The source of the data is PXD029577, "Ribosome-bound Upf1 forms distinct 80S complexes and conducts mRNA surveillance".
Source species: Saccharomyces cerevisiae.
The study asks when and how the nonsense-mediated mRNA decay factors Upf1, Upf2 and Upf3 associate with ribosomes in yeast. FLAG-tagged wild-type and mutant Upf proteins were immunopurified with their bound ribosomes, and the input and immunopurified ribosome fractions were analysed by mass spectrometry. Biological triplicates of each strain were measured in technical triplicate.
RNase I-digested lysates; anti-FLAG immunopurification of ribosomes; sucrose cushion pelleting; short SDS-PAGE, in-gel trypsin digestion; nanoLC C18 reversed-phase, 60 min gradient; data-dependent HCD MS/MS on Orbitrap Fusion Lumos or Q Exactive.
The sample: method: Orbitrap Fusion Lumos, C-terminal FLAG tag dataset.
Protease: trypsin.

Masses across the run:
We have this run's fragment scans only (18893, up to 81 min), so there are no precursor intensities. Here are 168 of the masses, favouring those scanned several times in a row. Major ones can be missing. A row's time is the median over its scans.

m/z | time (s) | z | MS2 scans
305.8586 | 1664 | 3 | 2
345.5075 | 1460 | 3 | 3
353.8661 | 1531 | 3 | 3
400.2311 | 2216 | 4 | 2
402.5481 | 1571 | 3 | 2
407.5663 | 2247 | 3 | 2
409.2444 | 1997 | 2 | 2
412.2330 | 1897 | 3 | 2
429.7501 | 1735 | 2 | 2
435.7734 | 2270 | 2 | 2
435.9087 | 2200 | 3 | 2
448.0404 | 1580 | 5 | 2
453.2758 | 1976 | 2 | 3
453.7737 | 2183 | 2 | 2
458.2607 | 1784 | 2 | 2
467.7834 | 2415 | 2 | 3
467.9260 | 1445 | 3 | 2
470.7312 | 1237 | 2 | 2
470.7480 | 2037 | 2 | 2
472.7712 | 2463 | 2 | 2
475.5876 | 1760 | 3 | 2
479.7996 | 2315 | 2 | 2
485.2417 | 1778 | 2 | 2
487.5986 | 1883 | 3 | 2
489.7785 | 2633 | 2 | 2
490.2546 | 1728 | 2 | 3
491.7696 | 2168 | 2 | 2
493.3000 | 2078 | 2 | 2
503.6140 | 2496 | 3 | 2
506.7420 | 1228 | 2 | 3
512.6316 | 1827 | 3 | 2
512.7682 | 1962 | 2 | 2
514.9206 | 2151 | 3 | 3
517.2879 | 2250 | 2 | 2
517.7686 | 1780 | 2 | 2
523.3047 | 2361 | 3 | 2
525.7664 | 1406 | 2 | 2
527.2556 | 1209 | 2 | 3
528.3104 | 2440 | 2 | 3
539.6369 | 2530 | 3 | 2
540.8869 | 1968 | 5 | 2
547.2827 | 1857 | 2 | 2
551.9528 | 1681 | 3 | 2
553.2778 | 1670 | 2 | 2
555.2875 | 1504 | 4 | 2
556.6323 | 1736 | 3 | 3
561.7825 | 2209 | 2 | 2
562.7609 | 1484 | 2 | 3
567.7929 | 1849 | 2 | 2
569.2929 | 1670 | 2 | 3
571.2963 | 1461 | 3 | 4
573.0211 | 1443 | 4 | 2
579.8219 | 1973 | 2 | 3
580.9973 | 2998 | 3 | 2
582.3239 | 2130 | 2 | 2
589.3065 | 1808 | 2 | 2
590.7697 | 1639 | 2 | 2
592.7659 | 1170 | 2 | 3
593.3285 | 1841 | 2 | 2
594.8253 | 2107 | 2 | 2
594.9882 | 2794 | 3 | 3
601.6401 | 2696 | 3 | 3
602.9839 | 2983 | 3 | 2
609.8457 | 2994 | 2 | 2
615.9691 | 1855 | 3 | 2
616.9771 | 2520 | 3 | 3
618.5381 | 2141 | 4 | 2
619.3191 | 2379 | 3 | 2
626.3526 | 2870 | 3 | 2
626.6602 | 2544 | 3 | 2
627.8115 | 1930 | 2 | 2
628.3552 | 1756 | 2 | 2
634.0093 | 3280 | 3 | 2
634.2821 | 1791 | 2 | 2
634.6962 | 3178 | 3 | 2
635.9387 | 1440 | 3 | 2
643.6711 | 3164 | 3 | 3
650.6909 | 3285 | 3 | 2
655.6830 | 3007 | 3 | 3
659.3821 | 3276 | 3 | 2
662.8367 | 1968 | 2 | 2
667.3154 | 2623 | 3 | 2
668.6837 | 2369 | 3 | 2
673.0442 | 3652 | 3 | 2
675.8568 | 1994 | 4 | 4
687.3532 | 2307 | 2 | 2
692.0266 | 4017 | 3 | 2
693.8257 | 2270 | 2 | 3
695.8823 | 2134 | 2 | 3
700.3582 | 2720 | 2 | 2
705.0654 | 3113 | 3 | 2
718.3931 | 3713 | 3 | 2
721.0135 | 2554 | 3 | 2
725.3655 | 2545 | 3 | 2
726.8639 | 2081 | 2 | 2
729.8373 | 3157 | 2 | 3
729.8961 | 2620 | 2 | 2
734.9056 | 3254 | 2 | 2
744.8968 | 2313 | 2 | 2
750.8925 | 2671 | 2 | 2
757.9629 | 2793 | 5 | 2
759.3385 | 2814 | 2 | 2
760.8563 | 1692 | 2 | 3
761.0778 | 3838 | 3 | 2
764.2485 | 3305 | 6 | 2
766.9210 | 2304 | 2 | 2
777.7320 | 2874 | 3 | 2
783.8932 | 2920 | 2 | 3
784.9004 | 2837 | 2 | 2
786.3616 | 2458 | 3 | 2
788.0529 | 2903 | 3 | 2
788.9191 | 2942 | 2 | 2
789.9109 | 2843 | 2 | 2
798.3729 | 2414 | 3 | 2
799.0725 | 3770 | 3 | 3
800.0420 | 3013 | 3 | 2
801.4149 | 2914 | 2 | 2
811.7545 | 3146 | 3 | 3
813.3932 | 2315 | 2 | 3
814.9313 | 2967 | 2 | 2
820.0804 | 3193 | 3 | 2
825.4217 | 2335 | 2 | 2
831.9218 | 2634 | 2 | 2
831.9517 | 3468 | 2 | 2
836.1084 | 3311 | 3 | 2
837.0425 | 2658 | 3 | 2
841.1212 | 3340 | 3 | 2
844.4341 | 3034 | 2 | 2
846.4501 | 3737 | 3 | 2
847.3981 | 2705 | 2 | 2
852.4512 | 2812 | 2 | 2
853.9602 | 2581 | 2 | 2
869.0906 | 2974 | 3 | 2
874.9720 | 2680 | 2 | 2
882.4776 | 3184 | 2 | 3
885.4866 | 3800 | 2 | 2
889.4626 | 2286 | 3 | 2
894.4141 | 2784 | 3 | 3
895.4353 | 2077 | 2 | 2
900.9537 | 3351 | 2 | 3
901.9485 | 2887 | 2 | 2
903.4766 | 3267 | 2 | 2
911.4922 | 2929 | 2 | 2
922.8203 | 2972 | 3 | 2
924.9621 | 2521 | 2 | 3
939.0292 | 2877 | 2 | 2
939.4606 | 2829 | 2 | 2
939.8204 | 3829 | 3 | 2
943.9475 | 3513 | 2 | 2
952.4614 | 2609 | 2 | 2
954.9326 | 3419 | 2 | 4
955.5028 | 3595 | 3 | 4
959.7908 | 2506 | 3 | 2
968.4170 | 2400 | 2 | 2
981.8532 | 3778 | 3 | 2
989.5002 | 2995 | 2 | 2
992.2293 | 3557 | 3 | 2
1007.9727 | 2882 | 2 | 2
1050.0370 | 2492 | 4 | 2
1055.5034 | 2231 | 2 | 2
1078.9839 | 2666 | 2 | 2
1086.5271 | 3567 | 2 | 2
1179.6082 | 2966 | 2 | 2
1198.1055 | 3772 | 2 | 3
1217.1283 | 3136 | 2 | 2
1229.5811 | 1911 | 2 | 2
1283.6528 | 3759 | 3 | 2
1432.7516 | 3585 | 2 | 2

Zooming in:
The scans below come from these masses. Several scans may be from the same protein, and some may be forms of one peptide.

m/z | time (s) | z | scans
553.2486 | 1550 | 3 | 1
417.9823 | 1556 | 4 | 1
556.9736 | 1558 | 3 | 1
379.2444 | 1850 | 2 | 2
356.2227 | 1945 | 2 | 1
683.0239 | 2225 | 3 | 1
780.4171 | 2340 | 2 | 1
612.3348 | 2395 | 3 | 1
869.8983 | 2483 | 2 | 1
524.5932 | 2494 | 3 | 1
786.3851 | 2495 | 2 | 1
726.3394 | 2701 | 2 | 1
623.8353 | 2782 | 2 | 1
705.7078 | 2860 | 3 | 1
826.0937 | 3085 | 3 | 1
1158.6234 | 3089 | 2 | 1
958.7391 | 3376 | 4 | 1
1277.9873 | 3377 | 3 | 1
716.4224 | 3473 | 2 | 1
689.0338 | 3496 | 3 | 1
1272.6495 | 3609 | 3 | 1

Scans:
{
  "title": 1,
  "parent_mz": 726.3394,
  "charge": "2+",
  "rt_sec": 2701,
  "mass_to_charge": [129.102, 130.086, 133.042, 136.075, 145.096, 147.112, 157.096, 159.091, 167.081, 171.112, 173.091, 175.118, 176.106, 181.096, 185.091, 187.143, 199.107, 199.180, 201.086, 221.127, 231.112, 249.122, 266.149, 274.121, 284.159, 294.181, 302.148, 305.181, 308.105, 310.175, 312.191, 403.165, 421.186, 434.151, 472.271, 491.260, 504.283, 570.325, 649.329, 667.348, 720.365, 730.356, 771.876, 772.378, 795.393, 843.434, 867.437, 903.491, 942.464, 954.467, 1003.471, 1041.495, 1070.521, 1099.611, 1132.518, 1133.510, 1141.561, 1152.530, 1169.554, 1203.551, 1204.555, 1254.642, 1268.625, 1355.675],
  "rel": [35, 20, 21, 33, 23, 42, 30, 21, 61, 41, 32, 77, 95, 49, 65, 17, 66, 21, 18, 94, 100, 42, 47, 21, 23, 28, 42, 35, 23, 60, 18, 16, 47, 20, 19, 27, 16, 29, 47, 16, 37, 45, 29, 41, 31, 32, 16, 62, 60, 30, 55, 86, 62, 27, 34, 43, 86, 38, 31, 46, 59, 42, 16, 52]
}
Sequences that fit: {"FTAEC(+57.02)LC(+57.02)FIYK": "very high"}
Peaks accounted for: 129.10 y1-H2O, 130.09 y1-NH3, 133.04 immonium C(cam), 136.08 immonium Y, 147.11 y1, 221.13 a2, 231.11 b2-H2O, 249.12 b2, 302.15 b3-H2O, 310.18 y2, 403.17 int EC(+57.02)L, 421.19 int LC(+57.02)F, 434.15 int C(+57.02)LC(+57.02), 570.33 y4, 730.36 y5, 843.43 y6, 1003.47 y7, 1132.52 y8, 1203.55 y9, 1204.56 y9 isotope

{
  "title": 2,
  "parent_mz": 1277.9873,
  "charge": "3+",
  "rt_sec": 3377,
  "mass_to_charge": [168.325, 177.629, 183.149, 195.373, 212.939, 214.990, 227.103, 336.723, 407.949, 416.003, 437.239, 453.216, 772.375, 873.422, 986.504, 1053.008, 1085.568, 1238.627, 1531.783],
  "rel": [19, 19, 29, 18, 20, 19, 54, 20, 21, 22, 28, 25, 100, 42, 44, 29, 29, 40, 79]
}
Sequences that fit: {"ISFFAQSLSTPIPEPLPVDNM(+15.99)PTFTVLTPHYAER": "low"}
Peaks accounted for: 227.10 int PE, 437.24 int PIPE, 453.22 int SFFA, 772.38 y6, 873.42 y7, 986.50 y8, 1085.57 y9, 1531.78 y13

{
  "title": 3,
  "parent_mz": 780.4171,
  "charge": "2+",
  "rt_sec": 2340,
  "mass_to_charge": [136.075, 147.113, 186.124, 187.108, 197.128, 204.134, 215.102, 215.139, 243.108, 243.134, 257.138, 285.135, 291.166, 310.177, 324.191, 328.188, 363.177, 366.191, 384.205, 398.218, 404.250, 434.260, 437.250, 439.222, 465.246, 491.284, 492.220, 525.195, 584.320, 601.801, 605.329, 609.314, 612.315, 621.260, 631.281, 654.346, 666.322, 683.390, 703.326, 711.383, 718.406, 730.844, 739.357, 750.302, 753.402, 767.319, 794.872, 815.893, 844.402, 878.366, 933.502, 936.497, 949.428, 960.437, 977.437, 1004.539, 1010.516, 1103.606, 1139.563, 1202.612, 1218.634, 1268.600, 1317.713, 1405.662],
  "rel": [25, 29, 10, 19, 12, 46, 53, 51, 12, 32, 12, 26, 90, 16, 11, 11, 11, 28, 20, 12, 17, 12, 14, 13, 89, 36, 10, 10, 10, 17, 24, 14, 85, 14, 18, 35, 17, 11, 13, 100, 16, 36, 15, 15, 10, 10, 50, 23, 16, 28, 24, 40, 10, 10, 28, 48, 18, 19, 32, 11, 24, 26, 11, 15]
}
Sequences that fit: {"ELVDVANTIGNSSLK": "very high"}
Peaks accounted for: 147.11 y1, 215.14 a2, 243.13 b2, 324.19 b3-H2O, 328.19 int LVD, 434.26 y4, 439.22 b4-H2O, 605.33 y6, 718.41 y7, 933.50 y9, 1004.54 y10, 1103.61 y11, 1218.63 y12, 1317.71 y13

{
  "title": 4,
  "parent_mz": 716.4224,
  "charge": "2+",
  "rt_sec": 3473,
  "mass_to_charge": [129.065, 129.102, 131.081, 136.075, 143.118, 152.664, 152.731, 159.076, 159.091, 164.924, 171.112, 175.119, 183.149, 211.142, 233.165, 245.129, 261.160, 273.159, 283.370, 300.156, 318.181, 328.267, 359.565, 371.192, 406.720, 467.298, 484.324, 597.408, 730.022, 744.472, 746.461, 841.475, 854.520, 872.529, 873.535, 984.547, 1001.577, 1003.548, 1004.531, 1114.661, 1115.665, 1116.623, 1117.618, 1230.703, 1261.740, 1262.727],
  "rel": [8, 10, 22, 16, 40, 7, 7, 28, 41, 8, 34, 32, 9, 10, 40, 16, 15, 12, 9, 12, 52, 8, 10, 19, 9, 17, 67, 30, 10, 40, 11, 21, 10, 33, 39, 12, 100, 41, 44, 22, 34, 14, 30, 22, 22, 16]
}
Sequences that fit: {"AVFIEQFLPIVR": "very high"}
Peaks accounted for: 143.12 a2, 171.11 b2, 175.12 y1, 183.15 int LP-CO, 211.14 int LP, 233.17 int FI-CO, 261.16 int FI, 318.18 b3, 371.19 int IEQ, 467.30 y4-NH3, 484.32 y4, 597.41 y5, 744.47 y6, 872.53 y7, 984.55 y8-NH3, 1001.58 y8, 1114.66 y9, 1261.74 y10

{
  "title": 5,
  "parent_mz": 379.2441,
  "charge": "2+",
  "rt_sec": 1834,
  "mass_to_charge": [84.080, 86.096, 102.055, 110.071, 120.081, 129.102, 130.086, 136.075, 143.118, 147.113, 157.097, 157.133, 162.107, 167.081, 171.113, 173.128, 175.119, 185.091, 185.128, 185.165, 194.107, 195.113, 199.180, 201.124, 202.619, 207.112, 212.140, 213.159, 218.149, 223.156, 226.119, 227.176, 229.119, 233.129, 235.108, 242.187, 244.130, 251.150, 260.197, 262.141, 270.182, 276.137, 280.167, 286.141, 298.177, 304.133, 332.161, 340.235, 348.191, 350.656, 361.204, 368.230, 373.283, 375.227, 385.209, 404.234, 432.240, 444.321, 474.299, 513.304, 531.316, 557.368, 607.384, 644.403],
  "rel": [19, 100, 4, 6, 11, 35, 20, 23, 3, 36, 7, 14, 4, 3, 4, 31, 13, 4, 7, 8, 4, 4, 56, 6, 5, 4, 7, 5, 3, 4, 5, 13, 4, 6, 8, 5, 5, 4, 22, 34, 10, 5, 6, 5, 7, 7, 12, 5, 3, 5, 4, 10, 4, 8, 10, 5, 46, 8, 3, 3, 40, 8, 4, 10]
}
Sequences that fit: {"SIPSIIK": "high"}
Peaks accounted for: 84.08 immonium K-NH3, 86.10 immonium L/I, 129.10 y1-H2O, 130.09 y1-NH3, 147.11 y1, 173.13 a2, 201.12 b2, 242.19 y2-H2O, 260.20 y2, 270.18 a3, 280.17 b3-H2O, 298.18 b3, 373.28 y3, 385.21 b4, 557.37 y5

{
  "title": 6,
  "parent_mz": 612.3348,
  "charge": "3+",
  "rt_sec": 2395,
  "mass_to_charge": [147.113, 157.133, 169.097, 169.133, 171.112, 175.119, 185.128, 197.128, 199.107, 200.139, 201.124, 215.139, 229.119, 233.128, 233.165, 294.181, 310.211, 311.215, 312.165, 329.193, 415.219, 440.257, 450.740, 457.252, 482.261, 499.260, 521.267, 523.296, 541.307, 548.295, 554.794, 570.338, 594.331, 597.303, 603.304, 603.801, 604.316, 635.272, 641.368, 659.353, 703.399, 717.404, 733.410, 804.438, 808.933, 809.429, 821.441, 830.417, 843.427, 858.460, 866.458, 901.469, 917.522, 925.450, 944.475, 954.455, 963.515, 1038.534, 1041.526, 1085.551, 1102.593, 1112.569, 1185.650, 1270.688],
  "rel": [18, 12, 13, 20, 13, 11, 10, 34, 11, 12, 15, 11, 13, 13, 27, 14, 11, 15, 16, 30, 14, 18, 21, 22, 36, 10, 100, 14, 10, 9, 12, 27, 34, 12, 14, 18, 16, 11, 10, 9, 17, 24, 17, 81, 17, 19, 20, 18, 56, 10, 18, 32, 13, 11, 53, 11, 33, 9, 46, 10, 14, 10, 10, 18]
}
Sequences that fit: {"QVVTHPANALSFLQPGR": "very high"}
Peaks accounted for: 175.12 y1, 200.14 a2, 312.17 y3-NH3, 329.19 y3, 415.22 b8-H2O++, 450.74 b9-H2O++, 457.25 y4, 570.34 y5, 717.40 y6, 804.44 y7, 830.42 b8-NH3, 917.52 y8, 1102.59 y10, 1270.69 y12
Probably co-isolated: IAPTSDSFIFK/2 at m/z 613.33, with 147.11 y1, 185.13 b2, 294.18 y2, 641.37 y5, 843.43 y7, 944.48 y8, 1041.53 y9, 1112.57 y10

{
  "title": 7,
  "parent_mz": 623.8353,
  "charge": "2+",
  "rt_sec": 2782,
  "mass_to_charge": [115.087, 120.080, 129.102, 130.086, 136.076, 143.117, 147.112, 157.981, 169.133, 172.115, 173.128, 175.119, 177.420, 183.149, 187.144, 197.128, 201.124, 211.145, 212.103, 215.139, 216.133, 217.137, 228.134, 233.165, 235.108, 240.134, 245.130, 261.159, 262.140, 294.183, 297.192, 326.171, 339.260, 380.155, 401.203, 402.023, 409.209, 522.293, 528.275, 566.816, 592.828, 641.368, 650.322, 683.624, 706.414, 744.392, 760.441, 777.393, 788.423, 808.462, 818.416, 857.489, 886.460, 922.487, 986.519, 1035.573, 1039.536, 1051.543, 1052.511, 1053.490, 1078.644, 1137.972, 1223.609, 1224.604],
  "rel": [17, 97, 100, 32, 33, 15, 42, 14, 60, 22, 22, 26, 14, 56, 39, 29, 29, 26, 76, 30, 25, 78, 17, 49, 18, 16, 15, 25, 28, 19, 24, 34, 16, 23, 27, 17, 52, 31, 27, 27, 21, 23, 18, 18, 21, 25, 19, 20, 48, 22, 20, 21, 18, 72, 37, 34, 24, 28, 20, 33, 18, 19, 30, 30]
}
Sequences that fit: {"GGPLDTAILFDK": "very high"}
Peaks accounted for: 120.08 immonium F, 129.10 y1-H2O, 130.09 y1-NH3, 147.11 y1, 212.10 b3, 262.14 y2, 326.17 int PLD, 401.20 int LDTA, 409.21 y3, 522.29 y4, 566.82 y10++, 706.41 y6, 922.49 y8, 1035.57 y9

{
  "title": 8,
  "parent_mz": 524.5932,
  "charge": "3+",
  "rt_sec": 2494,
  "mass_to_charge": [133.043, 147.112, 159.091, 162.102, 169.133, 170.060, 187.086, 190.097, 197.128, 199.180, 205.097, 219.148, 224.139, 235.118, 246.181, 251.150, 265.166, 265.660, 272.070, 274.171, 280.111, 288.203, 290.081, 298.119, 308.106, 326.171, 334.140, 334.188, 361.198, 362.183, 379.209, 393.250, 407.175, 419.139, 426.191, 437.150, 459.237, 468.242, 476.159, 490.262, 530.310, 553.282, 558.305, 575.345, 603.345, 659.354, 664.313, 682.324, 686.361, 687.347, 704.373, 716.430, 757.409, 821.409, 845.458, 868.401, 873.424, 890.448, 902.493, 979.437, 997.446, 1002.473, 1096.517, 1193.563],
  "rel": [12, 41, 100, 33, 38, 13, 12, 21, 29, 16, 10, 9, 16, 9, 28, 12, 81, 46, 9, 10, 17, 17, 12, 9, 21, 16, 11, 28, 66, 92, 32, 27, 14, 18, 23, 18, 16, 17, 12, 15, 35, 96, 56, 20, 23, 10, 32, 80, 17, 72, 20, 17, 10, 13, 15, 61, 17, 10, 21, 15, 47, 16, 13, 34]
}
Sequences that fit: {"QLHPVEWEC(+57.02)FVK": "very high"}
Peaks accounted for: 133.04 immonium C(cam), 147.11 y1, 159.09 immonium W, 197.13 y3++, 224.14 b2-H2O, 235.12 int HP, 246.18 y2, 251.15 int LH, 272.07 int EC(+57.02)-H2O, 280.11 int C(+57.02)F-CO, 290.08 int EC(+57.02), 308.11 int C(+57.02)F, 326.17 int PVE, 334.19 int HPV, 361.20 b3-H2O, 362.18 b3-NH3, 379.21 b3, 393.25 y3, 407.18 int C(+57.02)FV, 419.14 int EC(+57.02)F-H2O, 426.19 y6-NH3++, 437.15 int EC(+57.02)F, 459.24 b4-NH3, 476.16 int WEC(+57.02), 553.28 y4, 558.31 b5-NH3, 664.31 y5-H2O, 682.32 y5, 686.36 b6-H2O, 687.35 b6-NH3, 704.37 b6, 868.40 y6, 873.42 b7-NH3, 890.45 b7, 979.44 y7-H2O, 997.45 y7, 1002.47 b8-NH3, 1096.52 y8, 1193.56 y9

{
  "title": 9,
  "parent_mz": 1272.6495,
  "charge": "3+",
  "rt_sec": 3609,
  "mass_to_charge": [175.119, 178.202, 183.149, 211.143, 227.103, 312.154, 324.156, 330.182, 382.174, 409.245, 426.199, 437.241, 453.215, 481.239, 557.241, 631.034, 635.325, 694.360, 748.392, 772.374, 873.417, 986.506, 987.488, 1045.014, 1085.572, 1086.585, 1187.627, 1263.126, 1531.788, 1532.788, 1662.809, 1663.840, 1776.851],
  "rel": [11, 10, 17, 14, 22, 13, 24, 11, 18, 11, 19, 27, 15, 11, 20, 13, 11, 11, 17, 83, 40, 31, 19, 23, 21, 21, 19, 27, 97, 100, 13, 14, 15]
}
Sequences that fit: {"ISFFAQSLSTPIPEPLPVDNMPTFTVLTPHYAER": "high"}
Peaks accounted for: 175.12 y1, 183.15 int PI-CO, 211.14 int PI, 227.10 int PE, 312.15 int PVD, 324.16 int PEP, 330.18 b3-H2O, 382.17 int SFF, 409.25 int TPIP, 426.20 int PVDN, 437.24 int PIPE, 453.22 int SFFA, 557.24 int PVDNM, 694.36 b6, 772.37 y6, 873.42 y7, 986.51 y8, 1085.57 y9, 1531.79 y13, 1532.79 y13 isotope, 1662.81 y14, 1776.85 y15

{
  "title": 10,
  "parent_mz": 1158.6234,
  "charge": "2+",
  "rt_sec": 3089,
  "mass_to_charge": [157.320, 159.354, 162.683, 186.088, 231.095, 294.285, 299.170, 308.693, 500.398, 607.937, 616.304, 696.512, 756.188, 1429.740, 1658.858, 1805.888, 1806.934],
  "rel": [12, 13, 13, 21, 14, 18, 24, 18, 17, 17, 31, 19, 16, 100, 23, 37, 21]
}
Sequences that fit: {"GQILVFTQPLIGNYGVPSGEAR": "high"}
Peaks accounted for: 186.09 b2, 299.17 b3, 616.30 y6, 1429.74 y14, 1658.86 y16, 1805.89 y17

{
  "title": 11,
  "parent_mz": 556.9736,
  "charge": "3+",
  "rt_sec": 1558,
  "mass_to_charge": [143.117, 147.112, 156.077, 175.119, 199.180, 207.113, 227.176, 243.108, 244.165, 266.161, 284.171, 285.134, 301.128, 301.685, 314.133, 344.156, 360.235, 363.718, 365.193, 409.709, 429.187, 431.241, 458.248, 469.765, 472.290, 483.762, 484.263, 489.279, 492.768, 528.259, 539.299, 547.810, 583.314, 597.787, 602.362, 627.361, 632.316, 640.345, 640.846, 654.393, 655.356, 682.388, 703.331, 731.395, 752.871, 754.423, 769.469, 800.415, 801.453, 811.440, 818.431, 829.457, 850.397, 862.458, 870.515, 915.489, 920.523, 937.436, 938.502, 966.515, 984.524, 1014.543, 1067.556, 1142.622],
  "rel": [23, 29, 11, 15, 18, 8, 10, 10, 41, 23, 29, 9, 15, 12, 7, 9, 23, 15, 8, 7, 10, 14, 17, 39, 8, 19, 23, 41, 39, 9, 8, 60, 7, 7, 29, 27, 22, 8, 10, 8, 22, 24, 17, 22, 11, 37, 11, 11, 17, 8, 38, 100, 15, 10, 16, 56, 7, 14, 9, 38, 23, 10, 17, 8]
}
Sequences that fit: {"LLYHQVPSEIEGKR": "very high"}
Peaks accounted for: 175.12 y1, 199.18 a2, 227.18 b2, 301.69 y5++, 314.13 int PSE, 360.24 y3, 365.19 int HQV, 429.19 int YHQ, 458.25 y8++, 469.77 b8++, 489.28 y4, 528.26 int YHQV, 602.36 y5, 627.36 a5, 640.35 y11++, 640.85 y11++ isotope, 655.36 b5, 731.40 y6, 754.42 b6, 800.42 y7-H2O, 818.43 y7, 915.49 y8, 938.50 b8, 1014.54 y9, 1067.56 b9, 1142.62 y10

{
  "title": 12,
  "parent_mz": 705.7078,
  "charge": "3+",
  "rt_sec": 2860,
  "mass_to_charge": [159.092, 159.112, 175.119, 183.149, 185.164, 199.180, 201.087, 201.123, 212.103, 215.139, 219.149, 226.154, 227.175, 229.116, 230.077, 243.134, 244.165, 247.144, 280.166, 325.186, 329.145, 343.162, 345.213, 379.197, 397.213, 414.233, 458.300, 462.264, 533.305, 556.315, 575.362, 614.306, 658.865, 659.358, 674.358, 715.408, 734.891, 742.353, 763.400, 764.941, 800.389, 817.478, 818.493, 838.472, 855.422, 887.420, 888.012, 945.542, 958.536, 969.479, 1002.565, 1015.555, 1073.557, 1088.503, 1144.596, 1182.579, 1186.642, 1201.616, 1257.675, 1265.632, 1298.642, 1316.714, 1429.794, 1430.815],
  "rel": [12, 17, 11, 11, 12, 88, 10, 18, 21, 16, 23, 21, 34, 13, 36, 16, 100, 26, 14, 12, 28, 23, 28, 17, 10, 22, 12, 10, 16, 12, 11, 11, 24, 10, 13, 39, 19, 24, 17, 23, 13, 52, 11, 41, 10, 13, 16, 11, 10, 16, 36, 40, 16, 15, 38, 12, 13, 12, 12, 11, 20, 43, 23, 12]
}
Sequences that fit: {"LLESFGPNLEGYSHLITPK": "very high"}
Peaks accounted for: 199.18 a2, 226.15 y2-H2O, 227.18 b2, 244.17 y2, 325.19 int PNL, 345.21 y3, 458.30 y4, 734.89 y13++, 763.40 y14++, 958.54 y8, 1015.56 y9, 1144.60 y10, 1257.68 y11

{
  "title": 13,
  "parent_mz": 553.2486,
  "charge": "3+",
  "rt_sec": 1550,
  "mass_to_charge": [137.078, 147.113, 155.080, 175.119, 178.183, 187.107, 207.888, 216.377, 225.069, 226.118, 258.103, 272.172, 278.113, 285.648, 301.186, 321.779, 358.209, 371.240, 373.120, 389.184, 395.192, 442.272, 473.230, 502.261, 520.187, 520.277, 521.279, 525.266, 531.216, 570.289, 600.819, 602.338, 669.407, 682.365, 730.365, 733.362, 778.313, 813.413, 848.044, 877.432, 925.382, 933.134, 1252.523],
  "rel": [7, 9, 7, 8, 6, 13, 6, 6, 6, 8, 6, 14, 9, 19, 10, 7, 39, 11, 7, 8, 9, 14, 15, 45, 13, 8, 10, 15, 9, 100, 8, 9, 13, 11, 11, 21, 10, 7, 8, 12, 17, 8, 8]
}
Sequences that fit: {"YNKPDC(+57.02)FYPDGPGK": "very high"}
Peaks accounted for: 147.11 y1, 155.08 int GP, 187.11 y2-NH3, 278.11 b2, 285.65 y6++, 301.19 y3, 358.21 y4, 373.12 int PDC(+57.02), 389.18 b3-NH3, 473.23 y5, 520.19 int PDC(+57.02)F, 570.29 y6, 733.36 y7, 778.31 b6, 925.38 b7, 1252.52 y11

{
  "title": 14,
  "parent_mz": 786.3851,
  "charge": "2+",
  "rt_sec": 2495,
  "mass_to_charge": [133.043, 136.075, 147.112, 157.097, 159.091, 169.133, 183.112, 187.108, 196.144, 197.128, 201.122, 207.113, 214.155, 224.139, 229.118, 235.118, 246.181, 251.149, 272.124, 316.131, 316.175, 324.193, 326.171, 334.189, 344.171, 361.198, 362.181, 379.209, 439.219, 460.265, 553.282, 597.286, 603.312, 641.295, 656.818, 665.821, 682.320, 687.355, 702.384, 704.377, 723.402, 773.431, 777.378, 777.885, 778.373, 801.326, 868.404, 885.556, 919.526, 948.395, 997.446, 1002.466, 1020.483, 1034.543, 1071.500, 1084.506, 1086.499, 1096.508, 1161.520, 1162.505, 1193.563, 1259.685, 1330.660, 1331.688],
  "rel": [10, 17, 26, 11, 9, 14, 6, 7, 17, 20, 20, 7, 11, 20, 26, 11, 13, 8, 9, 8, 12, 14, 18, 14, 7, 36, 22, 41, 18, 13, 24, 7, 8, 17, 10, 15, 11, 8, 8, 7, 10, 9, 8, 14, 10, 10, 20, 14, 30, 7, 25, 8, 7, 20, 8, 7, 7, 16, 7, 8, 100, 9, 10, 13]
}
Same neutral mass as scan 8, in a different charge state and at about the same time. Shared peaks include scan 8's y1, y2, y4, y5, y6, y7, y8 and y9.
Sequences that fit: {"QLHPVEWEC(+57.02)FVK": "very high"}
Peaks accounted for: 133.04 immonium C(cam), 147.11 y1, 159.09 immonium W, 169.13 int PV-CO, 197.13 int PV, 201.12 int VE-CO, 214.16 a2, 224.14 b2-H2O, 229.12 int VE, 235.12 int HP, 246.18 y2, 251.15 int LH, 316.13 int EW, 326.17 int PVE, 334.19 int HPV, 344.17 b6-NH3++, 361.20 b3-H2O, 362.18 b3-NH3, 379.21 b3, 553.28 y4, 597.29 y9++, 641.30 int PVEWE, 656.82 y10-H2O++, 665.82 y10++, 682.32 y5, 687.36 b6-NH3, 704.38 b6, 777.38 precursor-H2O++, 777.89 precursor-NH3++, 801.33 int PVEWEC(+57.02), 868.40 y6, 997.45 y7, 1002.47 b8-NH3, 1096.51 y8, 1161.52 b9-H2O, 1162.51 b9-NH3, 1193.56 y9

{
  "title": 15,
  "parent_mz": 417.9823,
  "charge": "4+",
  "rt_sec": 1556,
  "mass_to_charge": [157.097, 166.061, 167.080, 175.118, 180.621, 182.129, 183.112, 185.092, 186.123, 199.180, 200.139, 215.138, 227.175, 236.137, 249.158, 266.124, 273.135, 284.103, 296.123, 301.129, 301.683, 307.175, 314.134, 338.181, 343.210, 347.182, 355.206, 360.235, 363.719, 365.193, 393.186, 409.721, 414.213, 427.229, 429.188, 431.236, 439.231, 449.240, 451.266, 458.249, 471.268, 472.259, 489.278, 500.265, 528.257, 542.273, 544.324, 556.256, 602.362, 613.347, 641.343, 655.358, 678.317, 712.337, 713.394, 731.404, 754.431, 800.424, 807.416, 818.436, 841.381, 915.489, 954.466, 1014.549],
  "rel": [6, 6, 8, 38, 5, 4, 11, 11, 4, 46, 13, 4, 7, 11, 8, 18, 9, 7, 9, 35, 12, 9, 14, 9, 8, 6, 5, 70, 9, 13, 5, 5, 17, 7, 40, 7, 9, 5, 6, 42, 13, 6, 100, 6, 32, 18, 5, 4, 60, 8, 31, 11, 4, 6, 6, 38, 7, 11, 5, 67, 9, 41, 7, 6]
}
The same neutral mass as scan 11, at another charge and at about the same time. Recurring here: that scan's y4, y5, y5++, y6, y7, y8, y8++ and y9.
Sequences that fit: {"LLYHQVPSEIEGKR": "very high"}
Peaks accounted for: 157.10 int PS-CO, 167.08 int PS-H2O, 175.12 y1, 180.62 y3++, 185.09 int PS, 186.12 int GK, 199.18 a2, 227.18 b2, 236.14 y4-H2O++, 266.12 int HQ, 273.14 int YH-CO, 296.12 int PSE-H2O, 301.13 int YH, 301.68 y5++, 314.13 int PSE, 343.21 y3-NH3, 360.24 y3, 365.19 int HQV, 409.72 y7++, 414.21 int LYH, 427.23 y11+++, 429.19 int YHQ, 449.24 y8-H2O++, 458.25 y8++, 471.27 y4-H2O, 489.28 y4, 528.26 int YHQV, 542.27 int LYHQ, 602.36 y5, 655.36 b5, 713.39 y6-H2O, 731.40 y6, 754.43 b6, 800.42 y7-H2O, 818.44 y7, 915.49 y8, 1014.55 y9

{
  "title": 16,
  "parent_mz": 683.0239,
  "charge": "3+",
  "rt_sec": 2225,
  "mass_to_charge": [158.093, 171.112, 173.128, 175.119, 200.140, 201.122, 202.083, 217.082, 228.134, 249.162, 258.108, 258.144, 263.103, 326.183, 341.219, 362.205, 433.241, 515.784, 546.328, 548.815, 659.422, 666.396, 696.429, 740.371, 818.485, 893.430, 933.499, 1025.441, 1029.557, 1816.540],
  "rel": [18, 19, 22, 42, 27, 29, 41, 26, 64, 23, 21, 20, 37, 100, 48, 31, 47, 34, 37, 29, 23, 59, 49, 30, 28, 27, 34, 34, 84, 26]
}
Sequences that fit: {"GAVIDEQAM(+15.99)TDALRSGKIR": "low"}
Peaks accounted for: 158.09 y1-NH3, 175.12 y1, 200.14 a3, 228.13 b3, 341.22 b4

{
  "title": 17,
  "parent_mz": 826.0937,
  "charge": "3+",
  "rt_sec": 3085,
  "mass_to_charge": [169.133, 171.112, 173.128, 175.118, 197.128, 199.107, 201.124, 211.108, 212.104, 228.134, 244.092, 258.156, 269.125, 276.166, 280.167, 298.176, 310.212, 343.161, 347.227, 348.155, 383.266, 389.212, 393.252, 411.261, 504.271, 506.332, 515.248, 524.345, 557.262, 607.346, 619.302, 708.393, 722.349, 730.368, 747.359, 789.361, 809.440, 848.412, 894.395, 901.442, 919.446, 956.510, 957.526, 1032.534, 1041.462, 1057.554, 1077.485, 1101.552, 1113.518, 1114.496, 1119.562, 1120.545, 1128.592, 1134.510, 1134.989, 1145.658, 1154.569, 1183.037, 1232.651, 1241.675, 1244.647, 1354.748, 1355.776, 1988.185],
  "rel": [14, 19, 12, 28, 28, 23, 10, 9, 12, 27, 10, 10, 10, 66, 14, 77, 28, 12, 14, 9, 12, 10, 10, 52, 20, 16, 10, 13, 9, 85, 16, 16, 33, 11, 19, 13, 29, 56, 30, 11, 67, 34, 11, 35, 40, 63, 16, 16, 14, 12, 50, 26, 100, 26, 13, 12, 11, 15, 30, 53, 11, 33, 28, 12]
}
Sequences that fit: {"VQDATSSGVNATLLSLATQDIDTR": "high"}
Peaks accounted for: 175.12 y1, 211.11 b2-NH3, 228.13 b2, 258.16 y2-H2O, 276.17 y2, 343.16 b3, 504.27 y4, 515.25 b5, 619.30 y5, 747.36 y6, 848.41 y7, 901.44 y8-H2O, 919.45 y8, 1032.53 y9, 1101.55 y10-H2O, 1113.52 b12-H2O, 1114.50 b12-NH3, 1119.56 y10, 1232.65 y11
Probably co-isolated: TPVLLATFTTPYSIK/2 at m/z 826.47, with 199.11 b2, 298.18 b3, 347.23 y3, 411.26 b4, 524.35 b5, 607.35 y5, 708.39 y6, 809.44 y7, 956.51 y8, 1057.55 y9, 1128.59 y10, 1241.68 y11

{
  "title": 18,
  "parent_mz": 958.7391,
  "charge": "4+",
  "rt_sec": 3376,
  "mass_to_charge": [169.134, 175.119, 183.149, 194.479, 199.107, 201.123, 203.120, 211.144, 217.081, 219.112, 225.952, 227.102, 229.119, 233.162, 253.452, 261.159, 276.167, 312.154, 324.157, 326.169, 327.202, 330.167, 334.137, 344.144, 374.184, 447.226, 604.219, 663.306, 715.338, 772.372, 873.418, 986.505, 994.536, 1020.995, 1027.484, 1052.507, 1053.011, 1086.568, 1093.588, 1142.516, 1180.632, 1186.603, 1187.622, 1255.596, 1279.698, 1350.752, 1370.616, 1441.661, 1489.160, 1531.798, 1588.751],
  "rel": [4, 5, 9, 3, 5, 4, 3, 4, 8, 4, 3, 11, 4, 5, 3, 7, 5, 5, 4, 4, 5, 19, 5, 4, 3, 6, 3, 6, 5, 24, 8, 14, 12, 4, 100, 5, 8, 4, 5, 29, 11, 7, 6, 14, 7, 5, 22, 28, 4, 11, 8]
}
Relative to scan 9, the neutral mass is about 16.00 Da heavier. Shared peaks include scan 9's y1, y6, y7, y8 and y13.
Sequences that fit: {"ISFFAQSLSTPIPEPLPVDNM(+15.99)PTFTVLTPHYAER": "low"}
Peaks accounted for: 175.12 y1, 201.12 b2, 772.37 y6, 873.42 y7, 986.51 y8, 1052.51 y18++, 1053.01 y18++ isotope, 1531.80 y13

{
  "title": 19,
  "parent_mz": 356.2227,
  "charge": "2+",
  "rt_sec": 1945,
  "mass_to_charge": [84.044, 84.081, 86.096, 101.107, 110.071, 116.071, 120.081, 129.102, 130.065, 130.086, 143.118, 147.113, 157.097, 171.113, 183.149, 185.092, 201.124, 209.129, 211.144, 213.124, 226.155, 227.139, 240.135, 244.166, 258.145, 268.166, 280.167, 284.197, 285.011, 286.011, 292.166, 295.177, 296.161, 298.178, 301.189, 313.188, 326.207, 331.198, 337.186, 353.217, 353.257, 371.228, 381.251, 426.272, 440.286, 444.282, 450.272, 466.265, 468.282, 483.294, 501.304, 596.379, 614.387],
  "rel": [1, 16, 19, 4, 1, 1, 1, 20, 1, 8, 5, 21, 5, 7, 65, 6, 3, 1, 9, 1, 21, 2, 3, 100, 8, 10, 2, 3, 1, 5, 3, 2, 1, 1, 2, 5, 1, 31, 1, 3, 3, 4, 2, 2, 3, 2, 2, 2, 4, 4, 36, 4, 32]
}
Sequences that fit: {"PISLGPK": "low", "IPSLGPK": "very low"}
These differ by one swap of neighbours.
Peaks accounted for (first sequence): 84.08 immonium K-NH3, 86.10 immonium L/I, 101.11 immonium K, 129.10 y1-H2O, 130.09 y1-NH3, 143.12 int LG-CO, 147.11 y1, 171.11 int LG, 183.15 a2, 201.12 int IS, 211.14 b2, 226.16 y2-H2O, 227.14 y2-NH3, 240.14 int SLG-H2O, 244.17 y2, 258.15 int SLG, 268.17 int LGP, 280.17 b3-H2O, 298.18 b3, 301.19 y3, 371.23 int ISLG, 440.29 a5, 450.27 b5-H2O, 468.28 b5, 483.29 y5-H2O, 501.30 y5, 596.38 y6-H2O, 614.39 y6

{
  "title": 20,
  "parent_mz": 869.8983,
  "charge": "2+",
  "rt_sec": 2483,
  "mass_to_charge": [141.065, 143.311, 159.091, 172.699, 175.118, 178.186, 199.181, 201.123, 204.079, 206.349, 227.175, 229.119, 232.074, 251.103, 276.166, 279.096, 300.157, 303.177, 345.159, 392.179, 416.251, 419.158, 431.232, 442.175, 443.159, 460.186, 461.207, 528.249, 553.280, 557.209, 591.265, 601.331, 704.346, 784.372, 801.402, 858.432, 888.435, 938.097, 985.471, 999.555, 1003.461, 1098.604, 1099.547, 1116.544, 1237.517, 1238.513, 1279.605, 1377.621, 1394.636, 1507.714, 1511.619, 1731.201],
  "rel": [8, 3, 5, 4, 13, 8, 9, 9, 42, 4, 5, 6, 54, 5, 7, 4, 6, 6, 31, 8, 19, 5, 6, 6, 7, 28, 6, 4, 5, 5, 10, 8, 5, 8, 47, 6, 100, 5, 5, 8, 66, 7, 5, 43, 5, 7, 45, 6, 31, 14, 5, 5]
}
Sequences that fit: {"C(+57.02)ALDYLDSPLC(+57.02)QQR": "very high"}
Peaks accounted for: 175.12 y1, 201.12 int LD-CO, 204.08 a2, 229.12 int LD, 232.07 b2, 251.10 int DY-CO, 279.10 int DY, 300.16 int ALD, 303.18 y2, 345.16 b3, 392.18 int LDY, 431.23 y3, 442.18 b4-H2O, 460.19 b4, 591.27 y4, 704.35 y5, 784.37 y6-NH3, 801.40 y6, 888.44 y7, 1003.46 y8, 1116.54 y9, 1279.61 y10, 1394.64 y11, 1507.71 y12

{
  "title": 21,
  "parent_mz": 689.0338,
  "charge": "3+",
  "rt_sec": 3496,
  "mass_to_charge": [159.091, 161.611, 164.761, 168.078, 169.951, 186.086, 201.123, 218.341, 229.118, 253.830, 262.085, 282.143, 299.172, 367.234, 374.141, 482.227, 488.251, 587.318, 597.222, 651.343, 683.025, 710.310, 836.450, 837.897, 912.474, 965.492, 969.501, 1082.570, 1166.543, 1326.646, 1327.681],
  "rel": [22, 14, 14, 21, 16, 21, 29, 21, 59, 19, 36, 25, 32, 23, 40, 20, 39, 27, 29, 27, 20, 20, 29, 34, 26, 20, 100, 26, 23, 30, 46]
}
Sequences that fit: {"QGLIDLVDEIGSHDAEILK": "high"}
Peaks accounted for: 168.08 b2-H2O, 186.09 b2, 201.12 int ID-CO, 229.12 int ID, 282.14 b3-NH3, 299.17 b3, 683.03 precursor-H2O+++, 836.45 b8-H2O, 837.90 b16-H2O++, 912.47 y8, 965.49 b9-H2O, 969.50 y9, 1082.57 y10, 1326.65 y12

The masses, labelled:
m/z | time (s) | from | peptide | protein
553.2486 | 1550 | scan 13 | YNKPDC(+57.02)FYPDGPGK | RSC30
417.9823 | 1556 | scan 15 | LLYHQVPSEIEGKR | FKS1 (or a close relative)
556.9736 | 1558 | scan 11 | LLYHQVPSEIEGKR | FKS1 (or a close relative)
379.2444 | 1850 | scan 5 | SIPSIIK | IPI1
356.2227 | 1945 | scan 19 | PISLGPK (uncertain) | -
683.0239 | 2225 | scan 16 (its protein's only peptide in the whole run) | GAVIDEQAM(+15.99)TDALRSGKIR (uncertain) | GOR1, if the peptide is right (rests on one peptide)
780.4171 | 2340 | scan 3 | ELVDVANTIGNSSLK | MTR4
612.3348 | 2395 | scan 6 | QVVTHPANALSFLQPGR | MTR4
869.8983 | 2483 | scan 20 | C(+57.02)ALDYLDSPLC(+57.02)QQR | FKS1
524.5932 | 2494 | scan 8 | QLHPVEWEC(+57.02)FVK | FKS1
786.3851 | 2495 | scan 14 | QLHPVEWEC(+57.02)FVK | FKS1
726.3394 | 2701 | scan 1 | FTAEC(+57.02)LC(+57.02)FIYK | FKS1
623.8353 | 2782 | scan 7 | GGPLDTAILFDK | CPA1
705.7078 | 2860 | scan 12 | LLESFGPNLEGYSHLITPK | TOR1
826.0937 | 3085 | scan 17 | VQDATSSGVNATLLSLATQDIDTR | IPI1
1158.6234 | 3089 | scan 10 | GQILVFTQPLIGNYGVPSGEAR | CPA1
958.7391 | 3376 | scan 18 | ISFFAQSLSTPIPEPLPVDNM(+15.99)PTFTVLTPHYAER (uncertain) | FKS1 (or a close relative), if the peptide is right
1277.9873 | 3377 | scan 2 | ISFFAQSLSTPIPEPLPVDNM(+15.99)PTFTVLTPHYAER (uncertain) | FKS1 (or a close relative), if the peptide is right
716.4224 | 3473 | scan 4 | AVFIEQFLPIVR | IPI1
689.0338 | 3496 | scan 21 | QGLIDLVDEIGSHDAEILK | IPI1
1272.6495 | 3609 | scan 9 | ISFFAQSLSTPIPEPLPVDNMPTFTVLTPHYAER | FKS1 (or a close relative)

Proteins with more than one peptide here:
- Scans 1, 8, 9, 11, 14, 15 and 20: 5 peptides of 1,3-beta-glucan synthase component FKS1 (FKS1, P38631). These scans cover residues 320-344, 775-788, 819-852 and 878-889 of its 1876 residues. 2 of the peptides could also come from a close relative. Scans 2 and 18 may belong here too.
- Scans 3 and 6: 2 peptides of ATP-dependent RNA helicase DOB1 (MTR4, P47047). These scans cover residues 662-678 and 1037-1051 of its 1073 residues.
- Scans 4, 5, 17 and 21: 4 peptides of Pre-rRNA-processing protein IPI1 (IPI1, P38803). These scans cover residues 80-86, 110-128, 269-292 and 294-305 of its 334 residues.
- Scans 7 and 10: 2 peptides of Carbamoyl phosphate synthase arginine-specific small chain (CPA1, P07258). These scans cover residues 53-74 and 354-365 of its 411 residues.